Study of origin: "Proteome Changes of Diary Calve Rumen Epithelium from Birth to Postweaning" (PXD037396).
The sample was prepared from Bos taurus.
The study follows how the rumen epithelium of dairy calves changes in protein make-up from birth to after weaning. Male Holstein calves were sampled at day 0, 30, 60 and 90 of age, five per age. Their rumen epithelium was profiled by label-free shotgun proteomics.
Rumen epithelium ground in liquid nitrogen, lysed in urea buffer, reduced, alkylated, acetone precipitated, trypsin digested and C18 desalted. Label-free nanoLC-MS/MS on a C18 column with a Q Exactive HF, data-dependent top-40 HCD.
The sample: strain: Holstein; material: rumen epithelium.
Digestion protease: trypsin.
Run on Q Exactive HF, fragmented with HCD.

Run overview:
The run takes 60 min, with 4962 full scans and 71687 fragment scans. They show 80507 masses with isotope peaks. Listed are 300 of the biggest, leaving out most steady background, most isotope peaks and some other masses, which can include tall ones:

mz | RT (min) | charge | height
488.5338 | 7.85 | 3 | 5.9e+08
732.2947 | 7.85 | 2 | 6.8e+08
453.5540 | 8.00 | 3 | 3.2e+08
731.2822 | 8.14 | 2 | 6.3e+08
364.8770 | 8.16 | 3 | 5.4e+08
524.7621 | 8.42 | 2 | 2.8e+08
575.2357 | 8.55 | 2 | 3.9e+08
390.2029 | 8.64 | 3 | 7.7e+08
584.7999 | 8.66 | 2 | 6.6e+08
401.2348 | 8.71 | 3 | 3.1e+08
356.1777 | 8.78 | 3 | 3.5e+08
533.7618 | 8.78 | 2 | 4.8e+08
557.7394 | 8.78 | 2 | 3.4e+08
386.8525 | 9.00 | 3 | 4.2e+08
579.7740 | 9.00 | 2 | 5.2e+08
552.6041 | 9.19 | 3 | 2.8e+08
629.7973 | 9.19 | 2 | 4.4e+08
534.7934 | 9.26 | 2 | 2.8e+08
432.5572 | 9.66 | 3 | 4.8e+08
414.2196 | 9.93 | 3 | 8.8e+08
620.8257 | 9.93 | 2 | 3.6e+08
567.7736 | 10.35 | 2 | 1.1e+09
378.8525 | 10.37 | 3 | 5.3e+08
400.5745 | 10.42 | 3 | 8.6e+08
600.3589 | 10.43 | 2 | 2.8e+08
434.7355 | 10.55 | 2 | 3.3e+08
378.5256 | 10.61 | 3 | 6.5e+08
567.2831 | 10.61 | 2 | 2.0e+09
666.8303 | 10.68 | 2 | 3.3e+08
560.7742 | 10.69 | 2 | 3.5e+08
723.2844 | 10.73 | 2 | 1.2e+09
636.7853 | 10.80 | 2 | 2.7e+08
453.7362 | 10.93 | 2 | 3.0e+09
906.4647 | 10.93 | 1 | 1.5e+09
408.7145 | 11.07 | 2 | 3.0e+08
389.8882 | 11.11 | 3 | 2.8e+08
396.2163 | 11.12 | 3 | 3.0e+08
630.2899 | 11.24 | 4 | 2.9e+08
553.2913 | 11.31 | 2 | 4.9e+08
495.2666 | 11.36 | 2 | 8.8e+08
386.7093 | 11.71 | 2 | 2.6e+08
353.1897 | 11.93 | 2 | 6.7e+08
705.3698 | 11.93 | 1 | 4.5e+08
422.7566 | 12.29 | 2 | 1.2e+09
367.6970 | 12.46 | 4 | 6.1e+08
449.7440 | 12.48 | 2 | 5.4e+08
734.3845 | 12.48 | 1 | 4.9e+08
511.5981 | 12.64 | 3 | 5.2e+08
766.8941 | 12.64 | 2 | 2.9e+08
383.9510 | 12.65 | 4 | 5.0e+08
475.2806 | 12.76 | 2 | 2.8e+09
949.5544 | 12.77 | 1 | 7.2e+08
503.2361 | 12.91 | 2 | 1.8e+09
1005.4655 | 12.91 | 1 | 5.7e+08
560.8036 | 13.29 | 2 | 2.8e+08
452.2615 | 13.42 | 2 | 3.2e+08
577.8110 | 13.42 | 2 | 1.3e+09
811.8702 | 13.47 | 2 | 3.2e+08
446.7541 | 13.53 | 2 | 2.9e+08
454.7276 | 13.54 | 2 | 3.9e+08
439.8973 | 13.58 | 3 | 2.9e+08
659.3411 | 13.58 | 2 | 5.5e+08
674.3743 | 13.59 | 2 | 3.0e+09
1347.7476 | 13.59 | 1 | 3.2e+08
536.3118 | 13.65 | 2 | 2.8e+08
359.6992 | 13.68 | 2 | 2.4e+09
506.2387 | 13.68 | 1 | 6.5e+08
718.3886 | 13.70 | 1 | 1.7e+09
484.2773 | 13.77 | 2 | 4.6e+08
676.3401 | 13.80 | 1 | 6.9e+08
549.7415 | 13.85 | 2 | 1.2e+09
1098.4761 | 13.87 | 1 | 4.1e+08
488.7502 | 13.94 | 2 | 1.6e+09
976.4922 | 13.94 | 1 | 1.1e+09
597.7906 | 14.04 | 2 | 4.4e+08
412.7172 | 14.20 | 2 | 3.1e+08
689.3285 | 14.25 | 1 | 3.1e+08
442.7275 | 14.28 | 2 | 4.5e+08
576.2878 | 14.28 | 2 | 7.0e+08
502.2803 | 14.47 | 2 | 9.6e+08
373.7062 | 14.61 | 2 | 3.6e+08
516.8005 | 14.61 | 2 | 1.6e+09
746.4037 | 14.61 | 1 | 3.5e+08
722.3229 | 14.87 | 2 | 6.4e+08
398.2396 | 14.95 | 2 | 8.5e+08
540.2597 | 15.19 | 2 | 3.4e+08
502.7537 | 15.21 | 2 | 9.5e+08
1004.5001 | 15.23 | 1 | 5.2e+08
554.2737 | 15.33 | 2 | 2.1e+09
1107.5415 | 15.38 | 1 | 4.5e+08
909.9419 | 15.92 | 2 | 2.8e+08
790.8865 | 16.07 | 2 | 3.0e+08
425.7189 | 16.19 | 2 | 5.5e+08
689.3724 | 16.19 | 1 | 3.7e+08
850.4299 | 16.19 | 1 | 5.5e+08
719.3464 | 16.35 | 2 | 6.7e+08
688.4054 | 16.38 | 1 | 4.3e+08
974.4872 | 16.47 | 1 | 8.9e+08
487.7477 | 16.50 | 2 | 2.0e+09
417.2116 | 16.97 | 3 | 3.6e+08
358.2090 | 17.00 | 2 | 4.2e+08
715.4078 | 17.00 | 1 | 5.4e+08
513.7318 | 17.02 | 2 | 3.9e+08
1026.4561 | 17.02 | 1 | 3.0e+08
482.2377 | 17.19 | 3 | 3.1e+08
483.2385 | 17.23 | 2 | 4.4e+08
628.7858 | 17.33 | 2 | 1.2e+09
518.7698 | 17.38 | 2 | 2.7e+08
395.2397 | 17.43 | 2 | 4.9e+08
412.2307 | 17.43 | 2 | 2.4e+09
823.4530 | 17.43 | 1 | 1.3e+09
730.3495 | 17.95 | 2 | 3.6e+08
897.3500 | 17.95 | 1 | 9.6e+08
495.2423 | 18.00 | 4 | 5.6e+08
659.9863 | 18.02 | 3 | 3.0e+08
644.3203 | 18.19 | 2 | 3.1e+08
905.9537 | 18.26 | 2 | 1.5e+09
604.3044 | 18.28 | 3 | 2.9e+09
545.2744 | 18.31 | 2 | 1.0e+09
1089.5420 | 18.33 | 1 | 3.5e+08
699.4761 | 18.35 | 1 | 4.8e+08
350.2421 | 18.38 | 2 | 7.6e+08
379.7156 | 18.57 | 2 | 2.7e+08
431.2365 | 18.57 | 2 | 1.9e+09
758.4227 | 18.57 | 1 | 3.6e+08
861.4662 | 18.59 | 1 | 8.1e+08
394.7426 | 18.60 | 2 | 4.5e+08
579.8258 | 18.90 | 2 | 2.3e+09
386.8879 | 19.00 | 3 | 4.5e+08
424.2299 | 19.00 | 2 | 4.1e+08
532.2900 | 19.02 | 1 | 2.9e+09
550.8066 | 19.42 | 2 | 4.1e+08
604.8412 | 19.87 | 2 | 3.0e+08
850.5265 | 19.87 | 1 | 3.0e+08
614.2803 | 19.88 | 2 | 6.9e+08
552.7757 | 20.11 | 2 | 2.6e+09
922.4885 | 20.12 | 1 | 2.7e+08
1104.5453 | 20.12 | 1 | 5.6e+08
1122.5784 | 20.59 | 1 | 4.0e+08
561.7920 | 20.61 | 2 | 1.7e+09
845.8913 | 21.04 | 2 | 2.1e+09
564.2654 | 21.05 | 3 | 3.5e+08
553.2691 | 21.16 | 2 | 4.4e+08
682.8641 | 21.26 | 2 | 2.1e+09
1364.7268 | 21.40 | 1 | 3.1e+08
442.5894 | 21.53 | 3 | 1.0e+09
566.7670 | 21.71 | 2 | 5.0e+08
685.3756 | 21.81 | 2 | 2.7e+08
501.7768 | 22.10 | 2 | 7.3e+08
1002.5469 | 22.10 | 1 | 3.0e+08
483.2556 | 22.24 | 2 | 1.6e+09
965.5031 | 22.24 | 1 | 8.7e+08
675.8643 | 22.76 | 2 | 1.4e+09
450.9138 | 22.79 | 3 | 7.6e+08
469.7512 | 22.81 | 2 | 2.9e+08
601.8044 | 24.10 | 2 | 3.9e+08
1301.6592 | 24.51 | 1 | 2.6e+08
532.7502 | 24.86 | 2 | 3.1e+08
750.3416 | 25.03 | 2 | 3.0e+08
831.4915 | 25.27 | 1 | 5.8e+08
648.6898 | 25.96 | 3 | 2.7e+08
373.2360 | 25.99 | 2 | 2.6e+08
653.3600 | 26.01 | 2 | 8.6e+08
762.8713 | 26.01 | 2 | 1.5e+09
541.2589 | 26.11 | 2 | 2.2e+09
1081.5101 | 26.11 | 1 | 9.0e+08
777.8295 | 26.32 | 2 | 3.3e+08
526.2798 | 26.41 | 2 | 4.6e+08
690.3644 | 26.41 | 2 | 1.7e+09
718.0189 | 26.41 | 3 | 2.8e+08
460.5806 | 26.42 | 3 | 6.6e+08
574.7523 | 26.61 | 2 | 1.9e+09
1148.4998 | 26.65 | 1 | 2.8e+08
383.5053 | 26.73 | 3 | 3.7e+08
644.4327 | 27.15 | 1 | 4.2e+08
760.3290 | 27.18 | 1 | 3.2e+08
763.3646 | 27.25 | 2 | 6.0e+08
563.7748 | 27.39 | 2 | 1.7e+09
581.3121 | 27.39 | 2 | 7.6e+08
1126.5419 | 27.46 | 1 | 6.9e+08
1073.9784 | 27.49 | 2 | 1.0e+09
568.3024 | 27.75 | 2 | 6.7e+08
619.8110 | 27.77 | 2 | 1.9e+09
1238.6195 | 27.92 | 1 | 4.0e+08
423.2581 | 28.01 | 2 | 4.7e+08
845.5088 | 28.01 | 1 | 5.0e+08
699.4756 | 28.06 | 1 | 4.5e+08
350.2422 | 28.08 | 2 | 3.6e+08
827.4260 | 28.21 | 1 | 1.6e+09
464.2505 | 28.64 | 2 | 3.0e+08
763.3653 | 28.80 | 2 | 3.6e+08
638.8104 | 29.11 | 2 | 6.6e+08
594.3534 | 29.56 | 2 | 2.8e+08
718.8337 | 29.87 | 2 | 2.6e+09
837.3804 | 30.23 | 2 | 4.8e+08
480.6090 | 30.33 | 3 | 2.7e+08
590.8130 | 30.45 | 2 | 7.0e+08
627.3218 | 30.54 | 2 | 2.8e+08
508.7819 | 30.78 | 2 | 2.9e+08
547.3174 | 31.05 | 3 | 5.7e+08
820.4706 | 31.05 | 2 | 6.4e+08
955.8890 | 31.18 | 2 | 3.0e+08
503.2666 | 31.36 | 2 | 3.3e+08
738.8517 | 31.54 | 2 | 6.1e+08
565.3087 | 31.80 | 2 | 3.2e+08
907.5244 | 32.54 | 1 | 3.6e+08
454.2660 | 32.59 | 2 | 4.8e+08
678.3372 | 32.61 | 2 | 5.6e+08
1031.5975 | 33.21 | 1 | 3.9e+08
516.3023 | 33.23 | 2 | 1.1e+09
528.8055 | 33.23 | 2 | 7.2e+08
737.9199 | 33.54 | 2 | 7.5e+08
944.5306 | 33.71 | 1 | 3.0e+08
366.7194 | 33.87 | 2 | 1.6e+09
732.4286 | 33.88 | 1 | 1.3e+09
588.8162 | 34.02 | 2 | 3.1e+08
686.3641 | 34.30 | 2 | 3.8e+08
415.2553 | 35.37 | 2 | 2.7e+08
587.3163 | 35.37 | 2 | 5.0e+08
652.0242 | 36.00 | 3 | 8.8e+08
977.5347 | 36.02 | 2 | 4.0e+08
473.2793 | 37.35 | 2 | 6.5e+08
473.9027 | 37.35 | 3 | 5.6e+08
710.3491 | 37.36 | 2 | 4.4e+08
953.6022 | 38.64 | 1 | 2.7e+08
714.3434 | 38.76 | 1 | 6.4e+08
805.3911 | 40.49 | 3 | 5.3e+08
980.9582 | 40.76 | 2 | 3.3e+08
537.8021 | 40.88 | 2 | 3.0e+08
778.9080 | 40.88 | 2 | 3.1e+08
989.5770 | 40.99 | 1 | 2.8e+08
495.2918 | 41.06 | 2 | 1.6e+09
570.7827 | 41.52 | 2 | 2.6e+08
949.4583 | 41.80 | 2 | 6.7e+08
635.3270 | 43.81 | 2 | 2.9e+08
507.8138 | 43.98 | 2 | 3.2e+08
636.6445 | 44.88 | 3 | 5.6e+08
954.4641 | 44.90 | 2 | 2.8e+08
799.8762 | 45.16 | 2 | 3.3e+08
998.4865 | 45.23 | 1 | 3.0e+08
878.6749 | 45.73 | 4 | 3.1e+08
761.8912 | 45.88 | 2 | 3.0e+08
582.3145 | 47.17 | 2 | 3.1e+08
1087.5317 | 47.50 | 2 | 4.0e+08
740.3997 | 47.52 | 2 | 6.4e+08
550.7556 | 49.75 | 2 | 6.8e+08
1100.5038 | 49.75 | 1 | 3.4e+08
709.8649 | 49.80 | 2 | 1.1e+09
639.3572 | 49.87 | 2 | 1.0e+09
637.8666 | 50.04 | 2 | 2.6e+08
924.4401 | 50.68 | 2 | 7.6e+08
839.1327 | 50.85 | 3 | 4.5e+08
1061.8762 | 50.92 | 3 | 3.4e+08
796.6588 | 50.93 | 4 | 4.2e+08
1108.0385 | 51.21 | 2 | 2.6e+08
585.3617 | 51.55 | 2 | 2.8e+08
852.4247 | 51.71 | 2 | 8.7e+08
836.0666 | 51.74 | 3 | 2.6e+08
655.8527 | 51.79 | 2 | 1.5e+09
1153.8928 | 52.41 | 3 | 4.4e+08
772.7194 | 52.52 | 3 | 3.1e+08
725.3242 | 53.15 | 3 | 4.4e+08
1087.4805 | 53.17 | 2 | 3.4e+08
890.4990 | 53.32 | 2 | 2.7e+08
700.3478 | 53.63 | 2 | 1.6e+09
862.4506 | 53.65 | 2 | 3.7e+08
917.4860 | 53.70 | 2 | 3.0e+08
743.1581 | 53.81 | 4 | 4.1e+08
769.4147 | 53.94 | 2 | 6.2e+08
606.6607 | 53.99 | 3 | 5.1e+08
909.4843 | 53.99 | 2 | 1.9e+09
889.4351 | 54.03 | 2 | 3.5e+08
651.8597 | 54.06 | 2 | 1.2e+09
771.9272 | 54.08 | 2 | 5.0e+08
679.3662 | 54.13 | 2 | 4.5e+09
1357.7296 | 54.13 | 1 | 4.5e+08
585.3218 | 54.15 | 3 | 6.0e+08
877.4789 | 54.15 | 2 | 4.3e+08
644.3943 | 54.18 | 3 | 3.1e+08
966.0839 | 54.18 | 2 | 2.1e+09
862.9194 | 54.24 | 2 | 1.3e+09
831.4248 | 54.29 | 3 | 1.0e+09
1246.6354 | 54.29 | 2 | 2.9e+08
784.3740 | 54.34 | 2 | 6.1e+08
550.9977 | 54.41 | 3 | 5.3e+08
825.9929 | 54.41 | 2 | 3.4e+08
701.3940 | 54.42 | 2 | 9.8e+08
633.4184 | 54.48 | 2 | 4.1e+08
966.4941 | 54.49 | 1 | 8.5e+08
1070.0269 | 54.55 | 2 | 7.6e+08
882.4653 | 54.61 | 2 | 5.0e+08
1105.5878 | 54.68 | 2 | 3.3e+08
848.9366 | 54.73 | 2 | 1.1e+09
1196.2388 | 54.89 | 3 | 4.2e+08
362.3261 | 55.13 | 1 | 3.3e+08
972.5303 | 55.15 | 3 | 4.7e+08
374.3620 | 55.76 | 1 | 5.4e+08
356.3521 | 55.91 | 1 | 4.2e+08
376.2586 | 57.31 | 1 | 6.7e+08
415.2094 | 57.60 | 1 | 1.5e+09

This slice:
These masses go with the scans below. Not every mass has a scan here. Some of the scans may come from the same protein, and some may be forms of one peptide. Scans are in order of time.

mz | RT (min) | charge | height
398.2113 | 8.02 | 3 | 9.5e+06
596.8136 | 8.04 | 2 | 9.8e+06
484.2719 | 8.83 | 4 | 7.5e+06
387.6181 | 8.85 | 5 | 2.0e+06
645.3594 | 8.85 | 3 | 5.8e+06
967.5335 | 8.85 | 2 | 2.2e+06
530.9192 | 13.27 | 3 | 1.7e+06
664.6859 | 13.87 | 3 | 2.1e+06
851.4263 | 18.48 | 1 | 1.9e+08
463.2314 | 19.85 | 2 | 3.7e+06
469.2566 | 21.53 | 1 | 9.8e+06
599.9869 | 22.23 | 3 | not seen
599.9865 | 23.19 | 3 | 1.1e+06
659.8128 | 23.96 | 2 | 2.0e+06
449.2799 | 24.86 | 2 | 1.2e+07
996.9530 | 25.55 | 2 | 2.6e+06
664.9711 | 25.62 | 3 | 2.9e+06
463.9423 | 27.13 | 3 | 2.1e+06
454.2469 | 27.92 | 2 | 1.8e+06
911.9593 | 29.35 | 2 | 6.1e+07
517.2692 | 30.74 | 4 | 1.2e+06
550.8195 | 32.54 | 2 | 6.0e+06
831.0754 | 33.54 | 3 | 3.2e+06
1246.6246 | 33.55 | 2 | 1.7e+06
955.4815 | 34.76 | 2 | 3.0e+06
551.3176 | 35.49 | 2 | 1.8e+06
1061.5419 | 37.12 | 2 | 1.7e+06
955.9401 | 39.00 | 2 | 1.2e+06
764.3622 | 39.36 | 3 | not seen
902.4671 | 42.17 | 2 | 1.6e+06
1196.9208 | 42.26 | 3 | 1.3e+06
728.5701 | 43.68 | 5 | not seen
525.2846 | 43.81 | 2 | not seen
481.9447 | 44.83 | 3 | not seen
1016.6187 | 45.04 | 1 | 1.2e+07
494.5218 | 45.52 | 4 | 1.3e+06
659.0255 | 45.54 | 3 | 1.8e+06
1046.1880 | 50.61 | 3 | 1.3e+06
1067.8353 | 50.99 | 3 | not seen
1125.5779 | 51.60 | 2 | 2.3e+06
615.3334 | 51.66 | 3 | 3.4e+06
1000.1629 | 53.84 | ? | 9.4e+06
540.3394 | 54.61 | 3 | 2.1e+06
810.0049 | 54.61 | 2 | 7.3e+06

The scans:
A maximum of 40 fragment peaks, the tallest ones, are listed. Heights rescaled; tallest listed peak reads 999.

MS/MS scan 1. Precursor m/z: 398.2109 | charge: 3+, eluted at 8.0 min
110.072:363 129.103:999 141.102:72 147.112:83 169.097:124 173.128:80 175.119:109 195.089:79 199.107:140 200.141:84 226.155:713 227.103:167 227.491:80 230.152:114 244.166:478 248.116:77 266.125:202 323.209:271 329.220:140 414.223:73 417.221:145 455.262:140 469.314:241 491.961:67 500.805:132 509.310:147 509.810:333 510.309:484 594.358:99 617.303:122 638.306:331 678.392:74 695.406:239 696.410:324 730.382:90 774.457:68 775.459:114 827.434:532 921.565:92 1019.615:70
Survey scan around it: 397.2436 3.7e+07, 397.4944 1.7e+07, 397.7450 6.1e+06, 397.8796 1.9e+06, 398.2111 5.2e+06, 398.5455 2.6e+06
ID: TKVPEPC[Carbamidomethyl]HPK (confidence 0.99)
Protein: Small proline-rich protein 3 (SPRR3, Q3ZBS5)
What each peak is:
129.103  y_1-H2O
226.155  y_2-H2O
244.166  y_2
110.072  Imm-H
638.306  y_5
329.220  b_3
230.152  b_2
147.112  y_1

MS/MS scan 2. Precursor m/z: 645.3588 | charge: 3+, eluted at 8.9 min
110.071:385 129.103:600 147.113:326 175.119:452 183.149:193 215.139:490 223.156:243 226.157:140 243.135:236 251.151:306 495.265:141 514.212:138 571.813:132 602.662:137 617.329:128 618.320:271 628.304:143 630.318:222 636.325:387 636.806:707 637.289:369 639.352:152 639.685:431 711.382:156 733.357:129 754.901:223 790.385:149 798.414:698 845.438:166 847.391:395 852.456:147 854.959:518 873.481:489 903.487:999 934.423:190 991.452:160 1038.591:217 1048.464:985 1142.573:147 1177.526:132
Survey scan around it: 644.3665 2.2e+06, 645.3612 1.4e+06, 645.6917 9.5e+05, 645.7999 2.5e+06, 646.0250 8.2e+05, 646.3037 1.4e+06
ID: KPLSSSSAAPQRPITTHR (confidence 0.90)
Protein: Microtubule-associated protein RP/EB family member 1 (MAPRE1, Q3ZBD9)
What each peak is:
903.487  y_17++
798.414  y_15++
854.959  y_16++
175.119  y_1
639.685  prec-NH3+++
110.071  Imm-H
754.901  y_14++
711.382  y_13++
639.352  prec-H2O+++
226.157  b_2
602.662  y_17+++

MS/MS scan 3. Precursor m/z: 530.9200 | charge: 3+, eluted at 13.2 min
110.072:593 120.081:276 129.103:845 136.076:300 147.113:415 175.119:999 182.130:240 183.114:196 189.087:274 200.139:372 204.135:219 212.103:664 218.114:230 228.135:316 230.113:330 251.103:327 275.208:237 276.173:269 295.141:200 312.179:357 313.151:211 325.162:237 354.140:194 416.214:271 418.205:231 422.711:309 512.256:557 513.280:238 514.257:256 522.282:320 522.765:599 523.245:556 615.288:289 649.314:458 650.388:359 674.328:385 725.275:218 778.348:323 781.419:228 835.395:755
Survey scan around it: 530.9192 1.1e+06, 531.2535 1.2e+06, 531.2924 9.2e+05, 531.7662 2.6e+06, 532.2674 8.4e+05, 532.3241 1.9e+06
ID: SEHQQDSEDLFKK (confidence 0.90)
Protein: Sad1 and UNC84 domain containing 2 (SUN2, F6PTU3)
What each peak is:
129.103  y_1-H2O
110.072  Imm-H
147.113  y_1
650.388  y_5
120.081  Imm-F
189.087  a_2
275.208  y_2
725.275  b_6
354.140  b_3

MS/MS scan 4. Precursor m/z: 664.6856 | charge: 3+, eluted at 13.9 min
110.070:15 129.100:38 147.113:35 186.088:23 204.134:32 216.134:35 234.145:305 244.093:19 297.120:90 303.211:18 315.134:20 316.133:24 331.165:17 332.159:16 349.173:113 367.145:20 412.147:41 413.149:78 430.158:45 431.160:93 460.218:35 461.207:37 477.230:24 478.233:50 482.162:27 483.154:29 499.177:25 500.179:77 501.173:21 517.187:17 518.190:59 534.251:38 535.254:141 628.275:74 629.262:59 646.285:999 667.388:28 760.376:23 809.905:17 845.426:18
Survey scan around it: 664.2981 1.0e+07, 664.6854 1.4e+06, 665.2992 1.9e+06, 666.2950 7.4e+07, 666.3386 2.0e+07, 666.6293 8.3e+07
ID: LRPTGAAPTGC[Carbamidomethyl]AAHSAVAVGK (confidence 0.90)
Protein: Rab9 effector protein with kelch motifs (RABEPK, Q5EA50)
What each peak is:
147.113  y_1
204.134  y_2
667.388  b_7
760.376  b_16++
845.426  b_18++
809.905  b_17++
110.070  Imm-H

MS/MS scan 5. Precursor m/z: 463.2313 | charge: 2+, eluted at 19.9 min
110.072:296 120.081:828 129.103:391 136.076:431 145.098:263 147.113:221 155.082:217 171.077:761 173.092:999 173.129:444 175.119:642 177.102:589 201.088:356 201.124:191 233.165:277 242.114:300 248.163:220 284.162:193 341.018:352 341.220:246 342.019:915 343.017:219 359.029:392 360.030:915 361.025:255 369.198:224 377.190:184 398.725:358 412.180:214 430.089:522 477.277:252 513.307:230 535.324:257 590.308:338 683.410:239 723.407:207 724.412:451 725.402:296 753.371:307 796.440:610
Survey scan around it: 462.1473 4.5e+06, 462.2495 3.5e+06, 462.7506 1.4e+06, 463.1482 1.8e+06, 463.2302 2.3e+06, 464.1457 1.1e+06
ID: ATYGNIMR (confidence 0.90)
Protein: Laminin subunit alpha-2 (LAMA2, F1MMT2)
What each peak is:
173.092  b_2
175.119  y_1
136.076  Imm-Y
590.308  y_5
753.371  y_6
145.098  a_2
155.082  b_2-H2O
377.190  y_6++

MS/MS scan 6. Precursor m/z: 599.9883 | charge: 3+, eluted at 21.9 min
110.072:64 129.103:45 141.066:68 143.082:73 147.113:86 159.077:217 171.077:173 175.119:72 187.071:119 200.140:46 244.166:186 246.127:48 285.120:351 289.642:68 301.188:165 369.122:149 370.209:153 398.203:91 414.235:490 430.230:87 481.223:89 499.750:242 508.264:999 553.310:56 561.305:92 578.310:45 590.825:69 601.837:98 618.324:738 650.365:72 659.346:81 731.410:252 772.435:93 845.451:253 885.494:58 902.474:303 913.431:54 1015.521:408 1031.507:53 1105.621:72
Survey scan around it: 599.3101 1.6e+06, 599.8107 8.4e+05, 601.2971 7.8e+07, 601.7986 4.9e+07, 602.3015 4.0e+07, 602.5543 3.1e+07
ID: QPC[Carbamidomethyl]IPPPQLQQHQVK (confidence 0.90)
Protein: Small proline-rich protein 3 (SPRR3, Q3ZBS5)
What each peak is:
369.122  b_3-NH3
601.837  y_10++
481.223  b_4-H2O
147.113  y_1
1105.621  y_9
650.365  y_11++
110.072  Imm-H
553.310  y_9++
129.103  y_1-H2O

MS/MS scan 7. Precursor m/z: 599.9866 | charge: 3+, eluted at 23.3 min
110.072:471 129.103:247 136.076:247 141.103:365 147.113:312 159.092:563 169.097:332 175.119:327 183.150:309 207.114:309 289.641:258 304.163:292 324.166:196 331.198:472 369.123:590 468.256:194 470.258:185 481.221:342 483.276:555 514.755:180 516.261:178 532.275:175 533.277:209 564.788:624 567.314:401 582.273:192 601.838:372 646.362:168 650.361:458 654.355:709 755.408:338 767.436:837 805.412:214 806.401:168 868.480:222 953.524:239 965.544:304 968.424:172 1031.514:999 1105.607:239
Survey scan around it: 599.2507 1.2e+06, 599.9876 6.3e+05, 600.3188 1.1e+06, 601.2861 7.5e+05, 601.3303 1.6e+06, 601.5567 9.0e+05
Same precursor as scan 6. The peaks in common include that scan's y_1, y_9, y_10++ and y_11++.
ID: QPC[Carbamidomethyl]IPPPQLQQHQVK (confidence 0.90)
Protein: Small proline-rich protein 3 (SPRR3, Q3ZBS5)
What each peak is:
1031.514  b_9
369.123  b_3-NH3
110.072  Imm-H
650.361  y_11++
601.838  y_10++
481.221  b_4-H2O
147.113  y_1
129.103  y_1-H2O
1105.607  y_9

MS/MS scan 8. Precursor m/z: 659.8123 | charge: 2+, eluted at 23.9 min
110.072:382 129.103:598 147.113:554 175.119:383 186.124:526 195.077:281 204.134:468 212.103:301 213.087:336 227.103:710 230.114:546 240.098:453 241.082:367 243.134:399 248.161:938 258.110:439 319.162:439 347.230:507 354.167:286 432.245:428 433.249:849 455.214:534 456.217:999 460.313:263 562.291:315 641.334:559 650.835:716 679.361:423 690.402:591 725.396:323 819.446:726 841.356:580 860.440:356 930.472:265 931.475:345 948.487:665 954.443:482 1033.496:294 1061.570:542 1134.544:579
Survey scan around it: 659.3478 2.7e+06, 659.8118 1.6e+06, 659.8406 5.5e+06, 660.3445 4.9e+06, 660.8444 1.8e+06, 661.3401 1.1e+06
ID: GDAGSADIQDLEK (confidence 0.90)
Protein: Signal recognition particle receptor subunit beta (A0AAA9TYX6)
What each peak is:
129.103  y_1-H2O
147.113  y_1
860.440  y_7
931.475  y_8

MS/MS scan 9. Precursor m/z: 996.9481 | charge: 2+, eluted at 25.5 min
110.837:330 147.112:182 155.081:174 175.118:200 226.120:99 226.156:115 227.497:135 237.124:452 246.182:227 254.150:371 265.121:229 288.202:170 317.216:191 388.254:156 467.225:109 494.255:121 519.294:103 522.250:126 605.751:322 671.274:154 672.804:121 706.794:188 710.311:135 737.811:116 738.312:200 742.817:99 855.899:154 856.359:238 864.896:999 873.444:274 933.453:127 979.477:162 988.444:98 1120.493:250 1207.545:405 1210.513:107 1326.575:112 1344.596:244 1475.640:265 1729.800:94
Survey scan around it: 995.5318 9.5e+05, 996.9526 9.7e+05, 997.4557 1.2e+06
ID: TYPGVMHSSC[Carbamidomethyl]PQEMAAVK (confidence 0.99)
Protein: palmitoyl-protein hydrolase (LYPLA2, A0AAA9S0E0)
What each peak is:
864.896  y_16++
237.124  a_2
1207.545  y_11
254.150  int. PGV
873.444  y_8
1475.640  y_13
1120.493  y_10
1344.596  y_12
265.121  b_2
246.182  y_2
738.312  y_13++
317.216  y_3
147.112  y_1
155.081  int. PG
388.254  y_4
855.899  y_16-H2O++
522.250  int. PGVMH
672.804  y_12++
737.811  b_13++
1326.575  y_12-H2O
519.294  y_5
988.444  prec-NH3++

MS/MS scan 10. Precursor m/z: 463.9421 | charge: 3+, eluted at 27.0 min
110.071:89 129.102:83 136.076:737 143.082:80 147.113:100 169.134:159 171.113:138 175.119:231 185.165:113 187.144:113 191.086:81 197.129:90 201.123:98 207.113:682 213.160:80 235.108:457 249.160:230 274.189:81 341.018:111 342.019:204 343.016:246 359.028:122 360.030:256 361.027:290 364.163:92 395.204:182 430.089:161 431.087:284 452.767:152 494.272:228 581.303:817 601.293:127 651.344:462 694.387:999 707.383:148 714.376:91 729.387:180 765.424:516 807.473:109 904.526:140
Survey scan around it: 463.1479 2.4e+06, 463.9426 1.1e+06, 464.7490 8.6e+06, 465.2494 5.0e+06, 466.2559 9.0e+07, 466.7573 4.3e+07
ID: ITAVTPPAHLIEK (confidence 0.90)
Protein: Laminin subunit alpha-2 (LAMA2, F1MMT2)
What each peak is:
452.767  y_8++
904.526  y_8
187.144  a_2
807.473  y_7
147.113  y_1
197.129  b_2-H2O
110.071  Imm-H
129.102  y_1-H2O

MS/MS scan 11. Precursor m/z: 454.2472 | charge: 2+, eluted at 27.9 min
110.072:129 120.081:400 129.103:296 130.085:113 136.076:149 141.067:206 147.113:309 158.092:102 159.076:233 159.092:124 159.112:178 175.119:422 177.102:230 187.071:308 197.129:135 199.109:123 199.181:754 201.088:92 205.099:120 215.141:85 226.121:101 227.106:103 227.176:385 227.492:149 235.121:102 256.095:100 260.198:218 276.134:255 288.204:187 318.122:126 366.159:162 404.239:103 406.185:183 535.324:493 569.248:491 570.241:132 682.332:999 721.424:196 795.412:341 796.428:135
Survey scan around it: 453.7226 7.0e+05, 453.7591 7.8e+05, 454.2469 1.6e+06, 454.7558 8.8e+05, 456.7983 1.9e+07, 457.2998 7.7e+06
ID: ADSVGAFIK (confidence 0.99)
Protein: Laminin subunit alpha-2 (LAMA2, F1MMT2)
What each peak is:
535.324  y_5
120.081  Imm-F
147.113  y_1
187.071  b_2
129.103  y_1-H2O
276.134  int. GAF
159.076  a_2
260.198  y_2
721.424  y_7
130.085  y_1-NH3
256.095  b_3-H2O

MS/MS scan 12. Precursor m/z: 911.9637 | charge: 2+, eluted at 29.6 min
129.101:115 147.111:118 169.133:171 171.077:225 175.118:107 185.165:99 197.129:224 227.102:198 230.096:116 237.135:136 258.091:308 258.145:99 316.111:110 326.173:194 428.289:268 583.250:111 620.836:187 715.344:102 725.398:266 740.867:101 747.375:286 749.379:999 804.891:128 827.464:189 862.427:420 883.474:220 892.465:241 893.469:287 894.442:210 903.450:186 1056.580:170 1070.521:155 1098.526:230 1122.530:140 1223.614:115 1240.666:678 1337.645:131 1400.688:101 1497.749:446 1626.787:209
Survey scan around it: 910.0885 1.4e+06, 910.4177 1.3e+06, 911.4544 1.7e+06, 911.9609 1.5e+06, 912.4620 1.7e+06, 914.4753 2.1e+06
ID: no peptide assigned

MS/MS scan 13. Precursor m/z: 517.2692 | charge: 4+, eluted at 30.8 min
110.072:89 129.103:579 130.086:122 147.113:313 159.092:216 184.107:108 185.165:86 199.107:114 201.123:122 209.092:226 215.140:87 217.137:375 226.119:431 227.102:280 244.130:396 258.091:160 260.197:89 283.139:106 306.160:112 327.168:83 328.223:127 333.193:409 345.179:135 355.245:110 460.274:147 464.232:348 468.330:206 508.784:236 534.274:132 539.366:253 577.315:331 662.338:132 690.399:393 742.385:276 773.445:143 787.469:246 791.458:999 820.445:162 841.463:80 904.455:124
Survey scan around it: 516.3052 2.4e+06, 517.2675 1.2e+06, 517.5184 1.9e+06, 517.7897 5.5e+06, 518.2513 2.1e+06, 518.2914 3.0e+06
ID: RVVIAC[Carbamidomethyl]EGNPEVPVHFDK (confidence 0.90)
Protein: Ribonuclease 4 (RNASE4, P15467)
What each peak is:
129.103  y_1-H2O
244.130  y_2-H2O
147.113  y_1
742.385  y_6
539.366  b_5
468.330  b_4
534.274  y_9++
130.086  y_1-NH3
355.245  b_3
110.072  Imm-H
841.463  y_7
Probably mixed in: DKTIIMWK, charge 2, m/z 517.79; its peaks: y_2 333.193, b_3 345.179, y_3 464.232, y_4 577.315, y_5 690.399

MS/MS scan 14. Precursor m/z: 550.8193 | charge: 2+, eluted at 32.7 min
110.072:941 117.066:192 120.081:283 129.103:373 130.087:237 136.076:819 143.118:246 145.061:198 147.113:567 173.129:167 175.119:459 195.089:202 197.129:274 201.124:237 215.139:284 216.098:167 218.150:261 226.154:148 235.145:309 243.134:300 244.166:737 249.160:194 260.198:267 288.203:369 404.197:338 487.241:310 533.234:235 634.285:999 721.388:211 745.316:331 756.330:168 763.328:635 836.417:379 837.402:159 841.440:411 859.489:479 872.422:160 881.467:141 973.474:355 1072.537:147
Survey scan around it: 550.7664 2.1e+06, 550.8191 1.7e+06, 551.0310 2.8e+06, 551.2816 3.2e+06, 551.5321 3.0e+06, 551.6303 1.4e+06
ID: IQEELVTLR (confidence 0.90)
Protein: Sad1 and UNC84 domain containing 2 (SUN2, F6PTU3)
What each peak is:
859.489  y_7
175.119  y_1
288.203  y_2
Probably mixed in: SGISQGHTVYVVHDGFEGLAK, charge 4, m/z 551.03; its peaks: b_2 145.061, y_1 147.113, y_2 218.150, y_7 721.388, y_8 836.417, y_9 973.474, y_10 1072.537

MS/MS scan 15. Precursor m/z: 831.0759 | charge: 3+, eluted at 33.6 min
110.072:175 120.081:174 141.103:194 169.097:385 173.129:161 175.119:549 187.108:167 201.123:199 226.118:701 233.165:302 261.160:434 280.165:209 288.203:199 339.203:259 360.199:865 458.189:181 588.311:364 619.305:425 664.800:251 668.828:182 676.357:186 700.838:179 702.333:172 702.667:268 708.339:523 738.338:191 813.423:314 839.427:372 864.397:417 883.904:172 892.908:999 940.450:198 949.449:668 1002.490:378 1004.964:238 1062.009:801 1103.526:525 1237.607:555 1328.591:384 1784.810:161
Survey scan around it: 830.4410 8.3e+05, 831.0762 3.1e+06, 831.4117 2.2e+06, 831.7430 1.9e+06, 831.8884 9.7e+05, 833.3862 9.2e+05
ID: LSPAPQLGPSSDTHTYYSESVVR (confidence 0.90)
Protein: Sad1 and UNC84 domain containing 2 (SUN2, F6PTU3)
What each peak is:
892.908  y_16++
1062.009  y_19++
226.118  int. PQ
949.449  y_17++
175.119  y_1
864.397  y_15++
169.097  int. PA
1002.490  y_8
839.427  y_7
339.203  int. PQL
1004.964  y_18-NH3++
280.165  b_3-H2O
201.123  b_2
940.450  y_17-H2O++
141.103  int. PA-CO
676.357  y_6
110.072  Imm-H
883.904  y_16-H2O++
187.108  int. SV
173.129  a_2
1784.810  y_16

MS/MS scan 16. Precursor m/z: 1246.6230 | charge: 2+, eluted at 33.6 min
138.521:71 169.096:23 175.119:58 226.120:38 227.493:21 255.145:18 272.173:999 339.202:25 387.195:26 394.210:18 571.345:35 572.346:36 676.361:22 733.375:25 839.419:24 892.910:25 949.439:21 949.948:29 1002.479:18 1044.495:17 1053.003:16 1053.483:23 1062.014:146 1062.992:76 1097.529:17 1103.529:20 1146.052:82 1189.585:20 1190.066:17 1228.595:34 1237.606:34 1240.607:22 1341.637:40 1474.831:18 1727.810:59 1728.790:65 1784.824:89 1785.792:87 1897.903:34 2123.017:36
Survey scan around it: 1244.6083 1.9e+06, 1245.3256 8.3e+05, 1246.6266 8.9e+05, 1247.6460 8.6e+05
ID: LSPAPQLGPSSDTHTYYSESVVR via the M+1 peak (confidence 0.90)
Protein: Sad1 and UNC84 domain containing 2 (SUN2, F6PTU3)
What each peak is:
1062.014  y_19++
1784.824  y_16
1146.052  y_21++
1727.810  y_15
175.119  y_1
1341.637  y_11
2123.017  y_19
1897.903  y_17
1237.606  prec-NH3++
949.948  y_17++ iso1
892.910  y_16++
339.202  int. PQL
839.419  y_7
1053.483  y_19-NH3++
676.361  y_6
1240.607  y_10
949.439  y_17++
1189.585  y_22++
1103.529  y_9
1002.479  y_8
394.210  int. PAPQ
1097.529  y_20++
1053.003  y_19-H2O++

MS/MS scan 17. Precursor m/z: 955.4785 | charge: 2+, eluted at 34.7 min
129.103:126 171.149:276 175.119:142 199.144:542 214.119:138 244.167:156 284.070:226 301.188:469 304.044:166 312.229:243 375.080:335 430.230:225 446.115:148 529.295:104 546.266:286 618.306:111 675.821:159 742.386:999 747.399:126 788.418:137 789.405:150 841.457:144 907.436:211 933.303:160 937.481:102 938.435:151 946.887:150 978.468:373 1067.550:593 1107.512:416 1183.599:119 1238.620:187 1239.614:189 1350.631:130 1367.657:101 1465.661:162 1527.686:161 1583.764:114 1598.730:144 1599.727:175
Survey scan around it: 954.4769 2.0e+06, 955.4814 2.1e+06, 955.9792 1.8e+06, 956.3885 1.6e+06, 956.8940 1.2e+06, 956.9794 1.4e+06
Against scan 13, the neutral mass is about 156.11 Da lighter. The peaks in common include that scan's y_6 and y_7. Moved by the same mass: that scan's b_3 to 199.144 (b_2 here), b_4 to 312.229 (b_3 here).
ID: VVIAC[Carbamidomethyl]EGNPEVPVHFDK (confidence 0.99)
Protein: Ribonuclease 4 (RNASE4, P15467)
What each peak is:
742.386  y_6
1067.550  y_9
199.144  b_2
546.266  y_4
171.149  a_2
312.229  b_3
1239.614  y_11 iso1
1238.620  y_11
1599.727  y_14 iso1
1527.686  y_13
675.821  y_12-NH3++
841.457  y_7
1598.730  y_14
1350.631  y_12-NH3
129.103  y_1-H2O
1367.657  y_12

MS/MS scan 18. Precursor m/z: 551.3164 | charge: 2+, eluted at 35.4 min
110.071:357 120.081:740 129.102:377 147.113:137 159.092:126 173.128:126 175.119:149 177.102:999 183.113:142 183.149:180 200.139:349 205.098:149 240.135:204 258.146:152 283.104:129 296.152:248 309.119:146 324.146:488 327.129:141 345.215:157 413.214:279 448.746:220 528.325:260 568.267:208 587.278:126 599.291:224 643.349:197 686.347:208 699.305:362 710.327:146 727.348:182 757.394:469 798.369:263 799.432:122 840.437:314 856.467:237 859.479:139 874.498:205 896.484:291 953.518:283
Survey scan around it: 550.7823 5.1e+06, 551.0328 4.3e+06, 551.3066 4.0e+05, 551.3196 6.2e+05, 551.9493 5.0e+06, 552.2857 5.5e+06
ID: QVTDALVSLR (confidence 0.60); other (confidence 0.40)
Protein: Lambda-crystallin homolog (CRYL1, Q8SPX7), if the peptide is right
What each peak is:
200.139  a_2
874.498  y_8
175.119  y_1
Probably mixed in: HWPFMVVNDAGRPK, charge 3, m/z 551.95; its peaks: y_1 147.113, b_2 324.146, y_5 528.325, b_4 568.267, y_6 643.349, b_5 699.305, y_7 757.394, y_8 856.467

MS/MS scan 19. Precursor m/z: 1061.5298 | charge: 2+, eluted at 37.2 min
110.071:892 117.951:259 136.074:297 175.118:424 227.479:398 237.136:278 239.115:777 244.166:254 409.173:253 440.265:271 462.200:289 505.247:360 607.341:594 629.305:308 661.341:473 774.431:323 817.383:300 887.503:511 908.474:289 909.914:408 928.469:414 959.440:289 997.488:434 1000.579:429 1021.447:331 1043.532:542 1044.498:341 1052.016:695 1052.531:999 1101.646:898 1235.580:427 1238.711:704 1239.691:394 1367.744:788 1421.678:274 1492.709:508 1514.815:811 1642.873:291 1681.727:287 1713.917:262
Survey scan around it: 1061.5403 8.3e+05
ID: GSYTAQFEHTILLRPTC[Carbamidomethyl]K (confidence 0.90)
Protein: Methionine aminopeptidase 2 (METAP2, Q3ZC89)
What each peak is:
1052.531  prec-H2O++
1101.646  y_9
110.071  Imm-H
1514.815  y_12
1367.744  y_11
239.115  int. HT
1238.711  y_10
887.503  y_7
661.341  y_5
1000.579  y_8
1235.580  b_11
505.247  y_4
1021.447  b_9
774.431  y_6
136.074  Imm-Y
1642.873  y_13
462.200  b_5-H2O
908.474  b_16++
1713.917  y_14
409.173  b_4

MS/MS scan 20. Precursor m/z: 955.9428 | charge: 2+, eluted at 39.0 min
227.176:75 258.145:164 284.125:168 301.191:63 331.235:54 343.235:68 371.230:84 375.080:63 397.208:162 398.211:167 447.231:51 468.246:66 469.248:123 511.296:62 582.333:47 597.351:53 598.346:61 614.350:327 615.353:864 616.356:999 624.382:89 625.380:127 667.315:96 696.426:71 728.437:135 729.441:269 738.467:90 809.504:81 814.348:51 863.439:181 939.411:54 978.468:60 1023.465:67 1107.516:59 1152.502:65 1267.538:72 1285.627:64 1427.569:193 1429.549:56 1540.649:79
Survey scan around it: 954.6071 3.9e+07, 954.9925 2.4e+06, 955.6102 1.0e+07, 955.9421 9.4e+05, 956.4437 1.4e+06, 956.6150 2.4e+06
ID: SLGLIC[Carbamidomethyl]DEC[Carbamidomethyl]PVGYSGQR (confidence 0.99)
Protein: Laminin subunit alpha-2 (LAMA2, F1MMT2)
What each peak is:
1427.569  y_12
863.439  y_8
258.145  b_3
667.315  y_6
371.230  b_4
1540.649  y_13
1267.538  y_11
343.235  a_4
1023.465  y_9
1152.502  y_10
447.231  y_4

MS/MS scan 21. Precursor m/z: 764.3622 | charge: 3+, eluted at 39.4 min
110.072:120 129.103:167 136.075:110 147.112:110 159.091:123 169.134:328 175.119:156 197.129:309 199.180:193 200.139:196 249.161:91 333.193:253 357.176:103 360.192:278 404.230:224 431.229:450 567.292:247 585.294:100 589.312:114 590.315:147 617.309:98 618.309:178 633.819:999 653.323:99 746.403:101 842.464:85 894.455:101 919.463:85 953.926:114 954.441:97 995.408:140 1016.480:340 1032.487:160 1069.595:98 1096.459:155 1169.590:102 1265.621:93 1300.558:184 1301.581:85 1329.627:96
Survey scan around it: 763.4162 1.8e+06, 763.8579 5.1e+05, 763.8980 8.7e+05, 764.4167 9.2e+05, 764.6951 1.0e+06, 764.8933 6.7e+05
ID: unknown

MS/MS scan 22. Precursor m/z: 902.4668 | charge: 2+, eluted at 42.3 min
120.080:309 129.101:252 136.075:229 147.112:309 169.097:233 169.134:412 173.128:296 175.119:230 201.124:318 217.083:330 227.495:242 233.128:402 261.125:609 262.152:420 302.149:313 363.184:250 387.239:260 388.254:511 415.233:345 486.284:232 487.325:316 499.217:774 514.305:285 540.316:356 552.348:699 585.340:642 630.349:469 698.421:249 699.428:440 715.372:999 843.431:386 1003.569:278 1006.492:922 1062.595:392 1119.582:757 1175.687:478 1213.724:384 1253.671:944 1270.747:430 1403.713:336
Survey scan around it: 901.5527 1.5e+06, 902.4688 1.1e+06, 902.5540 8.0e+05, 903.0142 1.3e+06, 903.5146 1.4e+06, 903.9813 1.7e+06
ID: SLAEGNLLYQPQLDSR (confidence 0.99)
Protein: VPS37B subunit of ESCRT-I (VPS37B, A0A3Q1NLW9)
What each peak is:
715.372  y_6
1006.492  y_8
1119.582  y_9
262.152  y_2
843.431  y_7
1403.713  y_12
201.124  b_2
173.128  a_2
175.119  y_1
136.075  Imm-Y

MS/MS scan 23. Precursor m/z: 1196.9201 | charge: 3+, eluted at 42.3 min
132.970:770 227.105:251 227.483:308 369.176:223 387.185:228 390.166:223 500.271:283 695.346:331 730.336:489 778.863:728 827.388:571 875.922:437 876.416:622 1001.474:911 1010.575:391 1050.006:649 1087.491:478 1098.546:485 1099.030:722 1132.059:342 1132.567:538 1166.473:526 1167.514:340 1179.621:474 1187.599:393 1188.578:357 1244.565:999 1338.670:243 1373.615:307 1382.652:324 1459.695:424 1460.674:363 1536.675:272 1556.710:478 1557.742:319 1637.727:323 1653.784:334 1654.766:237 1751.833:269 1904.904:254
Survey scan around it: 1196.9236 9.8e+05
ID: none found

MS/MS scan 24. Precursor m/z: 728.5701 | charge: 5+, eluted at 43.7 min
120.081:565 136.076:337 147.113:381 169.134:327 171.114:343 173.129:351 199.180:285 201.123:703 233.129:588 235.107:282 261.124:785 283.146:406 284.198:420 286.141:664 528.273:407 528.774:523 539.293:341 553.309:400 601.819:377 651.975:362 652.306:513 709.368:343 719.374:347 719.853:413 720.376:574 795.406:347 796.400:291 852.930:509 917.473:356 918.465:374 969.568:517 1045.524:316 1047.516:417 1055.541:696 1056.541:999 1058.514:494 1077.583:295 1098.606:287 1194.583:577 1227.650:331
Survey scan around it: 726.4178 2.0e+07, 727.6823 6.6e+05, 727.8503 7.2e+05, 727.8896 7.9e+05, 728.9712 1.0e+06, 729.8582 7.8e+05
ID: GAQPVQDVQLHVFDANTLTWSQPETHGKPPSPR via the M+1 peak (confidence 0.50); GAQPVQDVQLHVFDAN[Deamidated]TLTWSQPETHGKPPSPR (confidence 0.05); other (confidence 0.45)
The 1 Da shift has two readings: isotope or deamidation.
Protein: Rab9 effector protein with kelch motifs (RABEPK, Q5EA50), if the peptide is right
What each peak is (first sequence):
120.081  Imm-F
852.930  y_15++
553.309  y_5
601.819  y_11++
795.406  b_8
709.368  y_13++

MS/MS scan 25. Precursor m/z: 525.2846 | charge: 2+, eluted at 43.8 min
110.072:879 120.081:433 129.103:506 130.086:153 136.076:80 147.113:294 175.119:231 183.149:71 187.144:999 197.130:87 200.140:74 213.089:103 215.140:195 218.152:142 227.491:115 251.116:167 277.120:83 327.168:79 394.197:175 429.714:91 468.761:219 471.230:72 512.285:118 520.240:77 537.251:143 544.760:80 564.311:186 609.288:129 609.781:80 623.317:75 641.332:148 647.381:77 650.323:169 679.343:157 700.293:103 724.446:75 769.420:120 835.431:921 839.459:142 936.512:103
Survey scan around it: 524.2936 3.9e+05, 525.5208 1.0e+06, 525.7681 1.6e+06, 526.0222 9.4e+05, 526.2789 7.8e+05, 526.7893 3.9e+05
ID: TIGVDFLER (confidence 0.75); other (confidence 0.25)
Protein: RAB23, member RAS oncogene family (RAB23, A0AAA9SLN0), if the peptide is right
What each peak is:
187.144  a_2
835.431  y_7
120.081  Imm-F
175.119  y_1
215.140  b_2
564.311  y_4
679.343  y_5
197.130  b_2-H2O

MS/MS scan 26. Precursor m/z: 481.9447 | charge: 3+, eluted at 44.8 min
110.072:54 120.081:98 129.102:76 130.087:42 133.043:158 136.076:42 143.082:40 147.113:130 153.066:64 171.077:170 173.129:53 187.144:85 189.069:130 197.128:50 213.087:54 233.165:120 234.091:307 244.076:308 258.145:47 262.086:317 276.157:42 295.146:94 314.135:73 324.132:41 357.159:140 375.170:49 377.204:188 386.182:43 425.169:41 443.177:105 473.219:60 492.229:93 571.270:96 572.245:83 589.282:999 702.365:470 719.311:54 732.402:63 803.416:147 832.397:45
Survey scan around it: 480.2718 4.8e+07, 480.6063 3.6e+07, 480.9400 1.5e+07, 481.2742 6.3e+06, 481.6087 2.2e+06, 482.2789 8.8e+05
ID: unknown

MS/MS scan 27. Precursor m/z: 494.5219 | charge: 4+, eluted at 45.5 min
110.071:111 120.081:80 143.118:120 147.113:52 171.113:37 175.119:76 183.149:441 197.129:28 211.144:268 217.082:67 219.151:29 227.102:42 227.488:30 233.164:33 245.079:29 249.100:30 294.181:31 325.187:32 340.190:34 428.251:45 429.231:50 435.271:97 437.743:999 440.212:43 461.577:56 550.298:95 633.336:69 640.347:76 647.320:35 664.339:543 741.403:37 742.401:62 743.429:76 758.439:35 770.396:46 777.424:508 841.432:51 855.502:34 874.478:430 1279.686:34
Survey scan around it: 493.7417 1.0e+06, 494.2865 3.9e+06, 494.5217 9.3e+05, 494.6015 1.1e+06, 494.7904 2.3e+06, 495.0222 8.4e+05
ID: GIIFQHPEIVAHMDLVR (confidence 0.90)
Protein: Laminin subunit alpha-2 (LAMA2, F1MMT2)
What each peak is:
143.118  a_2
110.071  Imm-H
120.081  Imm-F
175.119  y_1
640.347  y_11++
633.336  y_5
841.432  y_7
770.396  y_6
171.113  b_2
1279.686  y_11

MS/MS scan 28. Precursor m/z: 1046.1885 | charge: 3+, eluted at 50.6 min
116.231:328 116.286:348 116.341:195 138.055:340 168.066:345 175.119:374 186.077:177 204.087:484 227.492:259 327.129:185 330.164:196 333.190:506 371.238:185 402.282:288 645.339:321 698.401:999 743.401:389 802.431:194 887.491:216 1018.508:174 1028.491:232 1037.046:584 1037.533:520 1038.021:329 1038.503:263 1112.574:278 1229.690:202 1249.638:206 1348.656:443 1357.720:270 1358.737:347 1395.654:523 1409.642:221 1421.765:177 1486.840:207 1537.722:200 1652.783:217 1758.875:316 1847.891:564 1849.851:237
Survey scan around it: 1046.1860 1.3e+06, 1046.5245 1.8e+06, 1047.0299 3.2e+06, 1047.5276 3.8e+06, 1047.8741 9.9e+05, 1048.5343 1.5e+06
ID: AFPQAAN[Deamidated]GSAKDLTILQC[Carbamidomethyl]HGELDPMVPVR (confidence 0.80); AFPQAANGSAKDLTILQC[Carbamidomethyl]HGELDPMVPVR via the M+1 peak (confidence 0.05); other (confidence 0.15)
The 1 Da shift has two readings: isotope or deamidation.
Protein: palmitoyl-protein hydrolase (LYPLA2, A0AAA9S0E0)
What each peak is (first sequence):
698.401  y_6
1037.533  y_9-H2O
175.119  y_1
1038.021  y_18-H2O++
1112.574  y_10
1249.638  y_11
1537.722  y_13
330.164  int. DLT
371.238  y_3

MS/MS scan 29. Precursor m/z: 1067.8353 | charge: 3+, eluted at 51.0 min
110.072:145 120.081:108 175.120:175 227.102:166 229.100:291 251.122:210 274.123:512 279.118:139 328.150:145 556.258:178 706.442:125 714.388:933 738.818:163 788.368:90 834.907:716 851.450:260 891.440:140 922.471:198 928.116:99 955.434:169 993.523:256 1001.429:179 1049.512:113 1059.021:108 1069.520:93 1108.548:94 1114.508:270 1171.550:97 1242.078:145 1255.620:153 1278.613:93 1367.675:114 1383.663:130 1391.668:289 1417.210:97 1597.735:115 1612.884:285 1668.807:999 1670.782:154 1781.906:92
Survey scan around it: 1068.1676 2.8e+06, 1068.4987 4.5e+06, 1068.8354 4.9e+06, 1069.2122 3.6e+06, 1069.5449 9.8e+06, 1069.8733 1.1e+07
ID: no peptide assigned

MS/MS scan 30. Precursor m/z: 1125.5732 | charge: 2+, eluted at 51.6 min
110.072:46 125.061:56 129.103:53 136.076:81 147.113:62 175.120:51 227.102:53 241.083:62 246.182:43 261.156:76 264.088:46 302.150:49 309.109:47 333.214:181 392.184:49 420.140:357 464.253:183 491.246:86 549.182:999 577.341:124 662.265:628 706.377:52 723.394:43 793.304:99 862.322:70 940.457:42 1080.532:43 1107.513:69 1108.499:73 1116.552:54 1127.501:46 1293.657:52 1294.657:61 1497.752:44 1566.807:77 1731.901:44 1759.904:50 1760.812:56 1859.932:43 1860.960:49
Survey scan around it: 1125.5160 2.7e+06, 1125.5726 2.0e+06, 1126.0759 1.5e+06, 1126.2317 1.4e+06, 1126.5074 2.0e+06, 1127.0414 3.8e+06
ID: AFTAPEVLQSQSLTSLSDVEK (confidence 0.60); GQRPSVWELLNSEYVTENK via the M+1 peak (confidence 0.15); other (confidence 0.25)
The evidence is split between these peptides.
Protein: Tyrosine-protein phosphatase non-receptor type 13 (Q28006), if the peptide is right
What each peak is (first sequence):
147.113  y_1
1294.657  y_12 iso1
1116.552  prec-H2O++
129.103  y_1-H2O
1293.657  y_12
302.150  b_3-H2O
1859.932  y_17

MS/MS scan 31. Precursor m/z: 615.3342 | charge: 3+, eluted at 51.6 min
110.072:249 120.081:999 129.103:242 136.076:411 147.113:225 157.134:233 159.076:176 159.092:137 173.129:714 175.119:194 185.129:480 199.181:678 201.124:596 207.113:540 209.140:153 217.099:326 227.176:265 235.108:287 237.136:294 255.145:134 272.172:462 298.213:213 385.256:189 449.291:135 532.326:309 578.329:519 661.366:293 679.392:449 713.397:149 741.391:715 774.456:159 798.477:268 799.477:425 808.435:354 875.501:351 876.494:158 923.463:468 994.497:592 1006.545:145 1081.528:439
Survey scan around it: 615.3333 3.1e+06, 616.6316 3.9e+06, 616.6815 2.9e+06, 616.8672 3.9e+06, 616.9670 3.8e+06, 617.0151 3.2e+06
ID: HVLVEYPMTLSWVAAK (confidence 0.99)
Protein: Biliverdin reductase A (BLVRA, A0AAA9T1Q1)
What each peak is:
741.391  b_6
201.124  y_2-NH3
578.329  b_5
136.076  Imm-Y
875.501  y_8
237.136  b_2
661.366  y_6
110.072  Imm-H
129.103  y_1-H2O
147.113  y_1
774.456  y_7
209.140  a_2
713.397  a_6
1006.545  y_9
159.092  Imm-W
449.291  b_4
Probably mixed in: FSADEFFIPR, charge 2, m/z 614.81; its peaks: y_1 175.119, b_2 235.108, y_2 272.172, y_3 385.256, y_4 532.326, y_5 679.392, y_6 808.435, y_7 923.463, y_8 994.497, y_9 1081.528

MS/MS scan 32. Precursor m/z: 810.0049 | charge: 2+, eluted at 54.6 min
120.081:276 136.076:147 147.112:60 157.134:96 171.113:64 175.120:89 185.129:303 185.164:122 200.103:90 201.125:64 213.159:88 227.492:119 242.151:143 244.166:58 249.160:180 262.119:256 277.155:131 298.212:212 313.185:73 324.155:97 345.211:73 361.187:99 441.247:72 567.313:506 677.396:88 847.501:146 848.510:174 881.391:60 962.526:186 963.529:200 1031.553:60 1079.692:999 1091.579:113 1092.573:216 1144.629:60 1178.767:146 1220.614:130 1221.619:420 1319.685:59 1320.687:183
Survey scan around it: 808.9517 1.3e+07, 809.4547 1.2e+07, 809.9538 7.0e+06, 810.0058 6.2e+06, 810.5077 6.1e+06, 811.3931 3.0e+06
ID: LGAAQVPAQLLVAVLR (confidence 0.90)
Protein: Monocyte differentiation antigen CD14 (CD14, Q95122)
What each peak is:
1079.692  y_10
1178.767  y_11
242.151  b_3
200.103  int. GAA
175.120  y_1
313.185  b_4
441.247  b_5
171.113  b_2

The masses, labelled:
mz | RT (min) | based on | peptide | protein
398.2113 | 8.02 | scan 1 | TKVPEPC[Carbamidomethyl]HPK | SPRR3
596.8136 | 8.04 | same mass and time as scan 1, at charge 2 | TKVPEPC[Carbamidomethyl]HPK | SPRR3
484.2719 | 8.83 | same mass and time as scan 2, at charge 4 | KPLSSSSAAPQRPITTHR | MAPRE1
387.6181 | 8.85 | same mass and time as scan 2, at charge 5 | KPLSSSSAAPQRPITTHR | MAPRE1
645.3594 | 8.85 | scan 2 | KPLSSSSAAPQRPITTHR | MAPRE1
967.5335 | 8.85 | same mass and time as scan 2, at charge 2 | KPLSSSSAAPQRPITTHR | MAPRE1
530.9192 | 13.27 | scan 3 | SEHQQDSEDLFKK | SUN2
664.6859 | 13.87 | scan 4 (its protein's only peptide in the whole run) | LRPTGAAPTGC[Carbamidomethyl]AAHSAVAVGK | RABEPK (rests on one peptide)
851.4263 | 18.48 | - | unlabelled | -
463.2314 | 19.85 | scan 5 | ATYGNIMR | LAMA2
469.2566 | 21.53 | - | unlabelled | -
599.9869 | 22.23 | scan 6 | QPC[Carbamidomethyl]IPPPQLQQHQVK | SPRR3
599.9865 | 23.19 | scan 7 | QPC[Carbamidomethyl]IPPPQLQQHQVK | SPRR3
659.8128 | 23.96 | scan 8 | GDAGSADIQDLEK | Signal recognition particle receptor subunit beta (A0AAA9TYX6)
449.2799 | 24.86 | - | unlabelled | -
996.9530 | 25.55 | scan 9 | TYPGVMHSSC[Carbamidomethyl]PQEMAAVK | LYPLA2
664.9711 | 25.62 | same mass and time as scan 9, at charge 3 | TYPGVMHSSC[Carbamidomethyl]PQEMAAVK | LYPLA2
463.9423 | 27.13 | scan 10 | ITAVTPPAHLIEK | LAMA2
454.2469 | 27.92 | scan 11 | ADSVGAFIK | LAMA2
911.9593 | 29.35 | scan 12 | unlabelled | -
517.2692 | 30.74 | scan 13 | RVVIAC[Carbamidomethyl]EGNPEVPVHFDK | RNASE4
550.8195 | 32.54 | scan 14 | IQEELVTLR | SUN2
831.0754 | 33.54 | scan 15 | LSPAPQLGPSSDTHTYYSESVVR | SUN2
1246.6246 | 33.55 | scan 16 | LSPAPQLGPSSDTHTYYSESVVR via the M+1 peak | SUN2
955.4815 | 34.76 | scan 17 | VVIAC[Carbamidomethyl]EGNPEVPVHFDK | RNASE4
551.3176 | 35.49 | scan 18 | QVTDALVSLR (uncertain) | CRYL1, if the peptide is right
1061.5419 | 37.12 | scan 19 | GSYTAQFEHTILLRPTC[Carbamidomethyl]K | METAP2
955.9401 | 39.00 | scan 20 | SLGLIC[Carbamidomethyl]DEC[Carbamidomethyl]PVGYSGQR | LAMA2
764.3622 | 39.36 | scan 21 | unlabelled | -
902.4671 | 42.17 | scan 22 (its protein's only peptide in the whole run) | SLAEGNLLYQPQLDSR | VPS37B (rests on one peptide)
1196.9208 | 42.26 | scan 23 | unlabelled | -
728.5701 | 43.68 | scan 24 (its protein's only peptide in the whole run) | GAQPVQDVQLHVFDANTLTWSQPETHGKPPSPR via the M+1 peak (uncertain) | RABEPK, if the peptide is right (rests on one peptide)
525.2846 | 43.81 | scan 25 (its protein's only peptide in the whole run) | TIGVDFLER (uncertain) | RAB23, if the peptide is right (rests on one peptide)
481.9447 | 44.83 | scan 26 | unlabelled | -
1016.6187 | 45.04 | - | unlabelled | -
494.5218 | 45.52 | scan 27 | GIIFQHPEIVAHMDLVR | LAMA2
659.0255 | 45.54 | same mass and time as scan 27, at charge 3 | GIIFQHPEIVAHMDLVR | LAMA2
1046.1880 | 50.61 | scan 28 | AFPQAAN[Deamidated]GSAKDLTILQC[Carbamidomethyl]HGELDPMVPVR (uncertain) | LYPLA2
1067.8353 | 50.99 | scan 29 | unlabelled | -
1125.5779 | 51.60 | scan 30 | AFTAPEVLQSQSLTSLSDVEK (uncertain) | Tyrosine-protein phosphatase non-receptor type 13 (Q28006), if the peptide is right
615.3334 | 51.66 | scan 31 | HVLVEYPMTLSWVAAK | BLVRA
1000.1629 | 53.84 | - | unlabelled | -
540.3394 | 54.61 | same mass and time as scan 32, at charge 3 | LGAAQVPAQLLVAVLR | CD14
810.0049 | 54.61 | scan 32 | LGAAQVPAQLLVAVLR | CD14

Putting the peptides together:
- Scans 1, 6 and 7: 2 peptides of Small proline-rich protein 3 (SPRR3, Q3ZBS5). These scans cover residues 8-22 and 43-52 of its 137 residues.
- Scans 3, 14, 15 and 16: 3 peptides of Sad1 and UNC84 domain containing 2 (SUN2, F6PTU3). These scans cover residues 153-175 and 463-484 of its 825 residues.
- Scans 5, 10, 11, 20 and 27: 5 peptides of Laminin subunit alpha-2 (LAMA2, F1MMT2). These scans cover residues 833-849, 1215-1231, 1349-1356, 1373-1385 and 1681-1689 of its 3122 residues.
- Scans 9 and 28: 2 peptides of palmitoyl-protein hydrolase (LYPLA2, A0AAA9S0E0). These scans cover residues 201-229 and 251-268 of its 278 residues.
- Scans 13 and 17: 2 peptides of Ribonuclease 4 (RNASE4, P15467). These scans cover residues 130-147 of its 147 residues.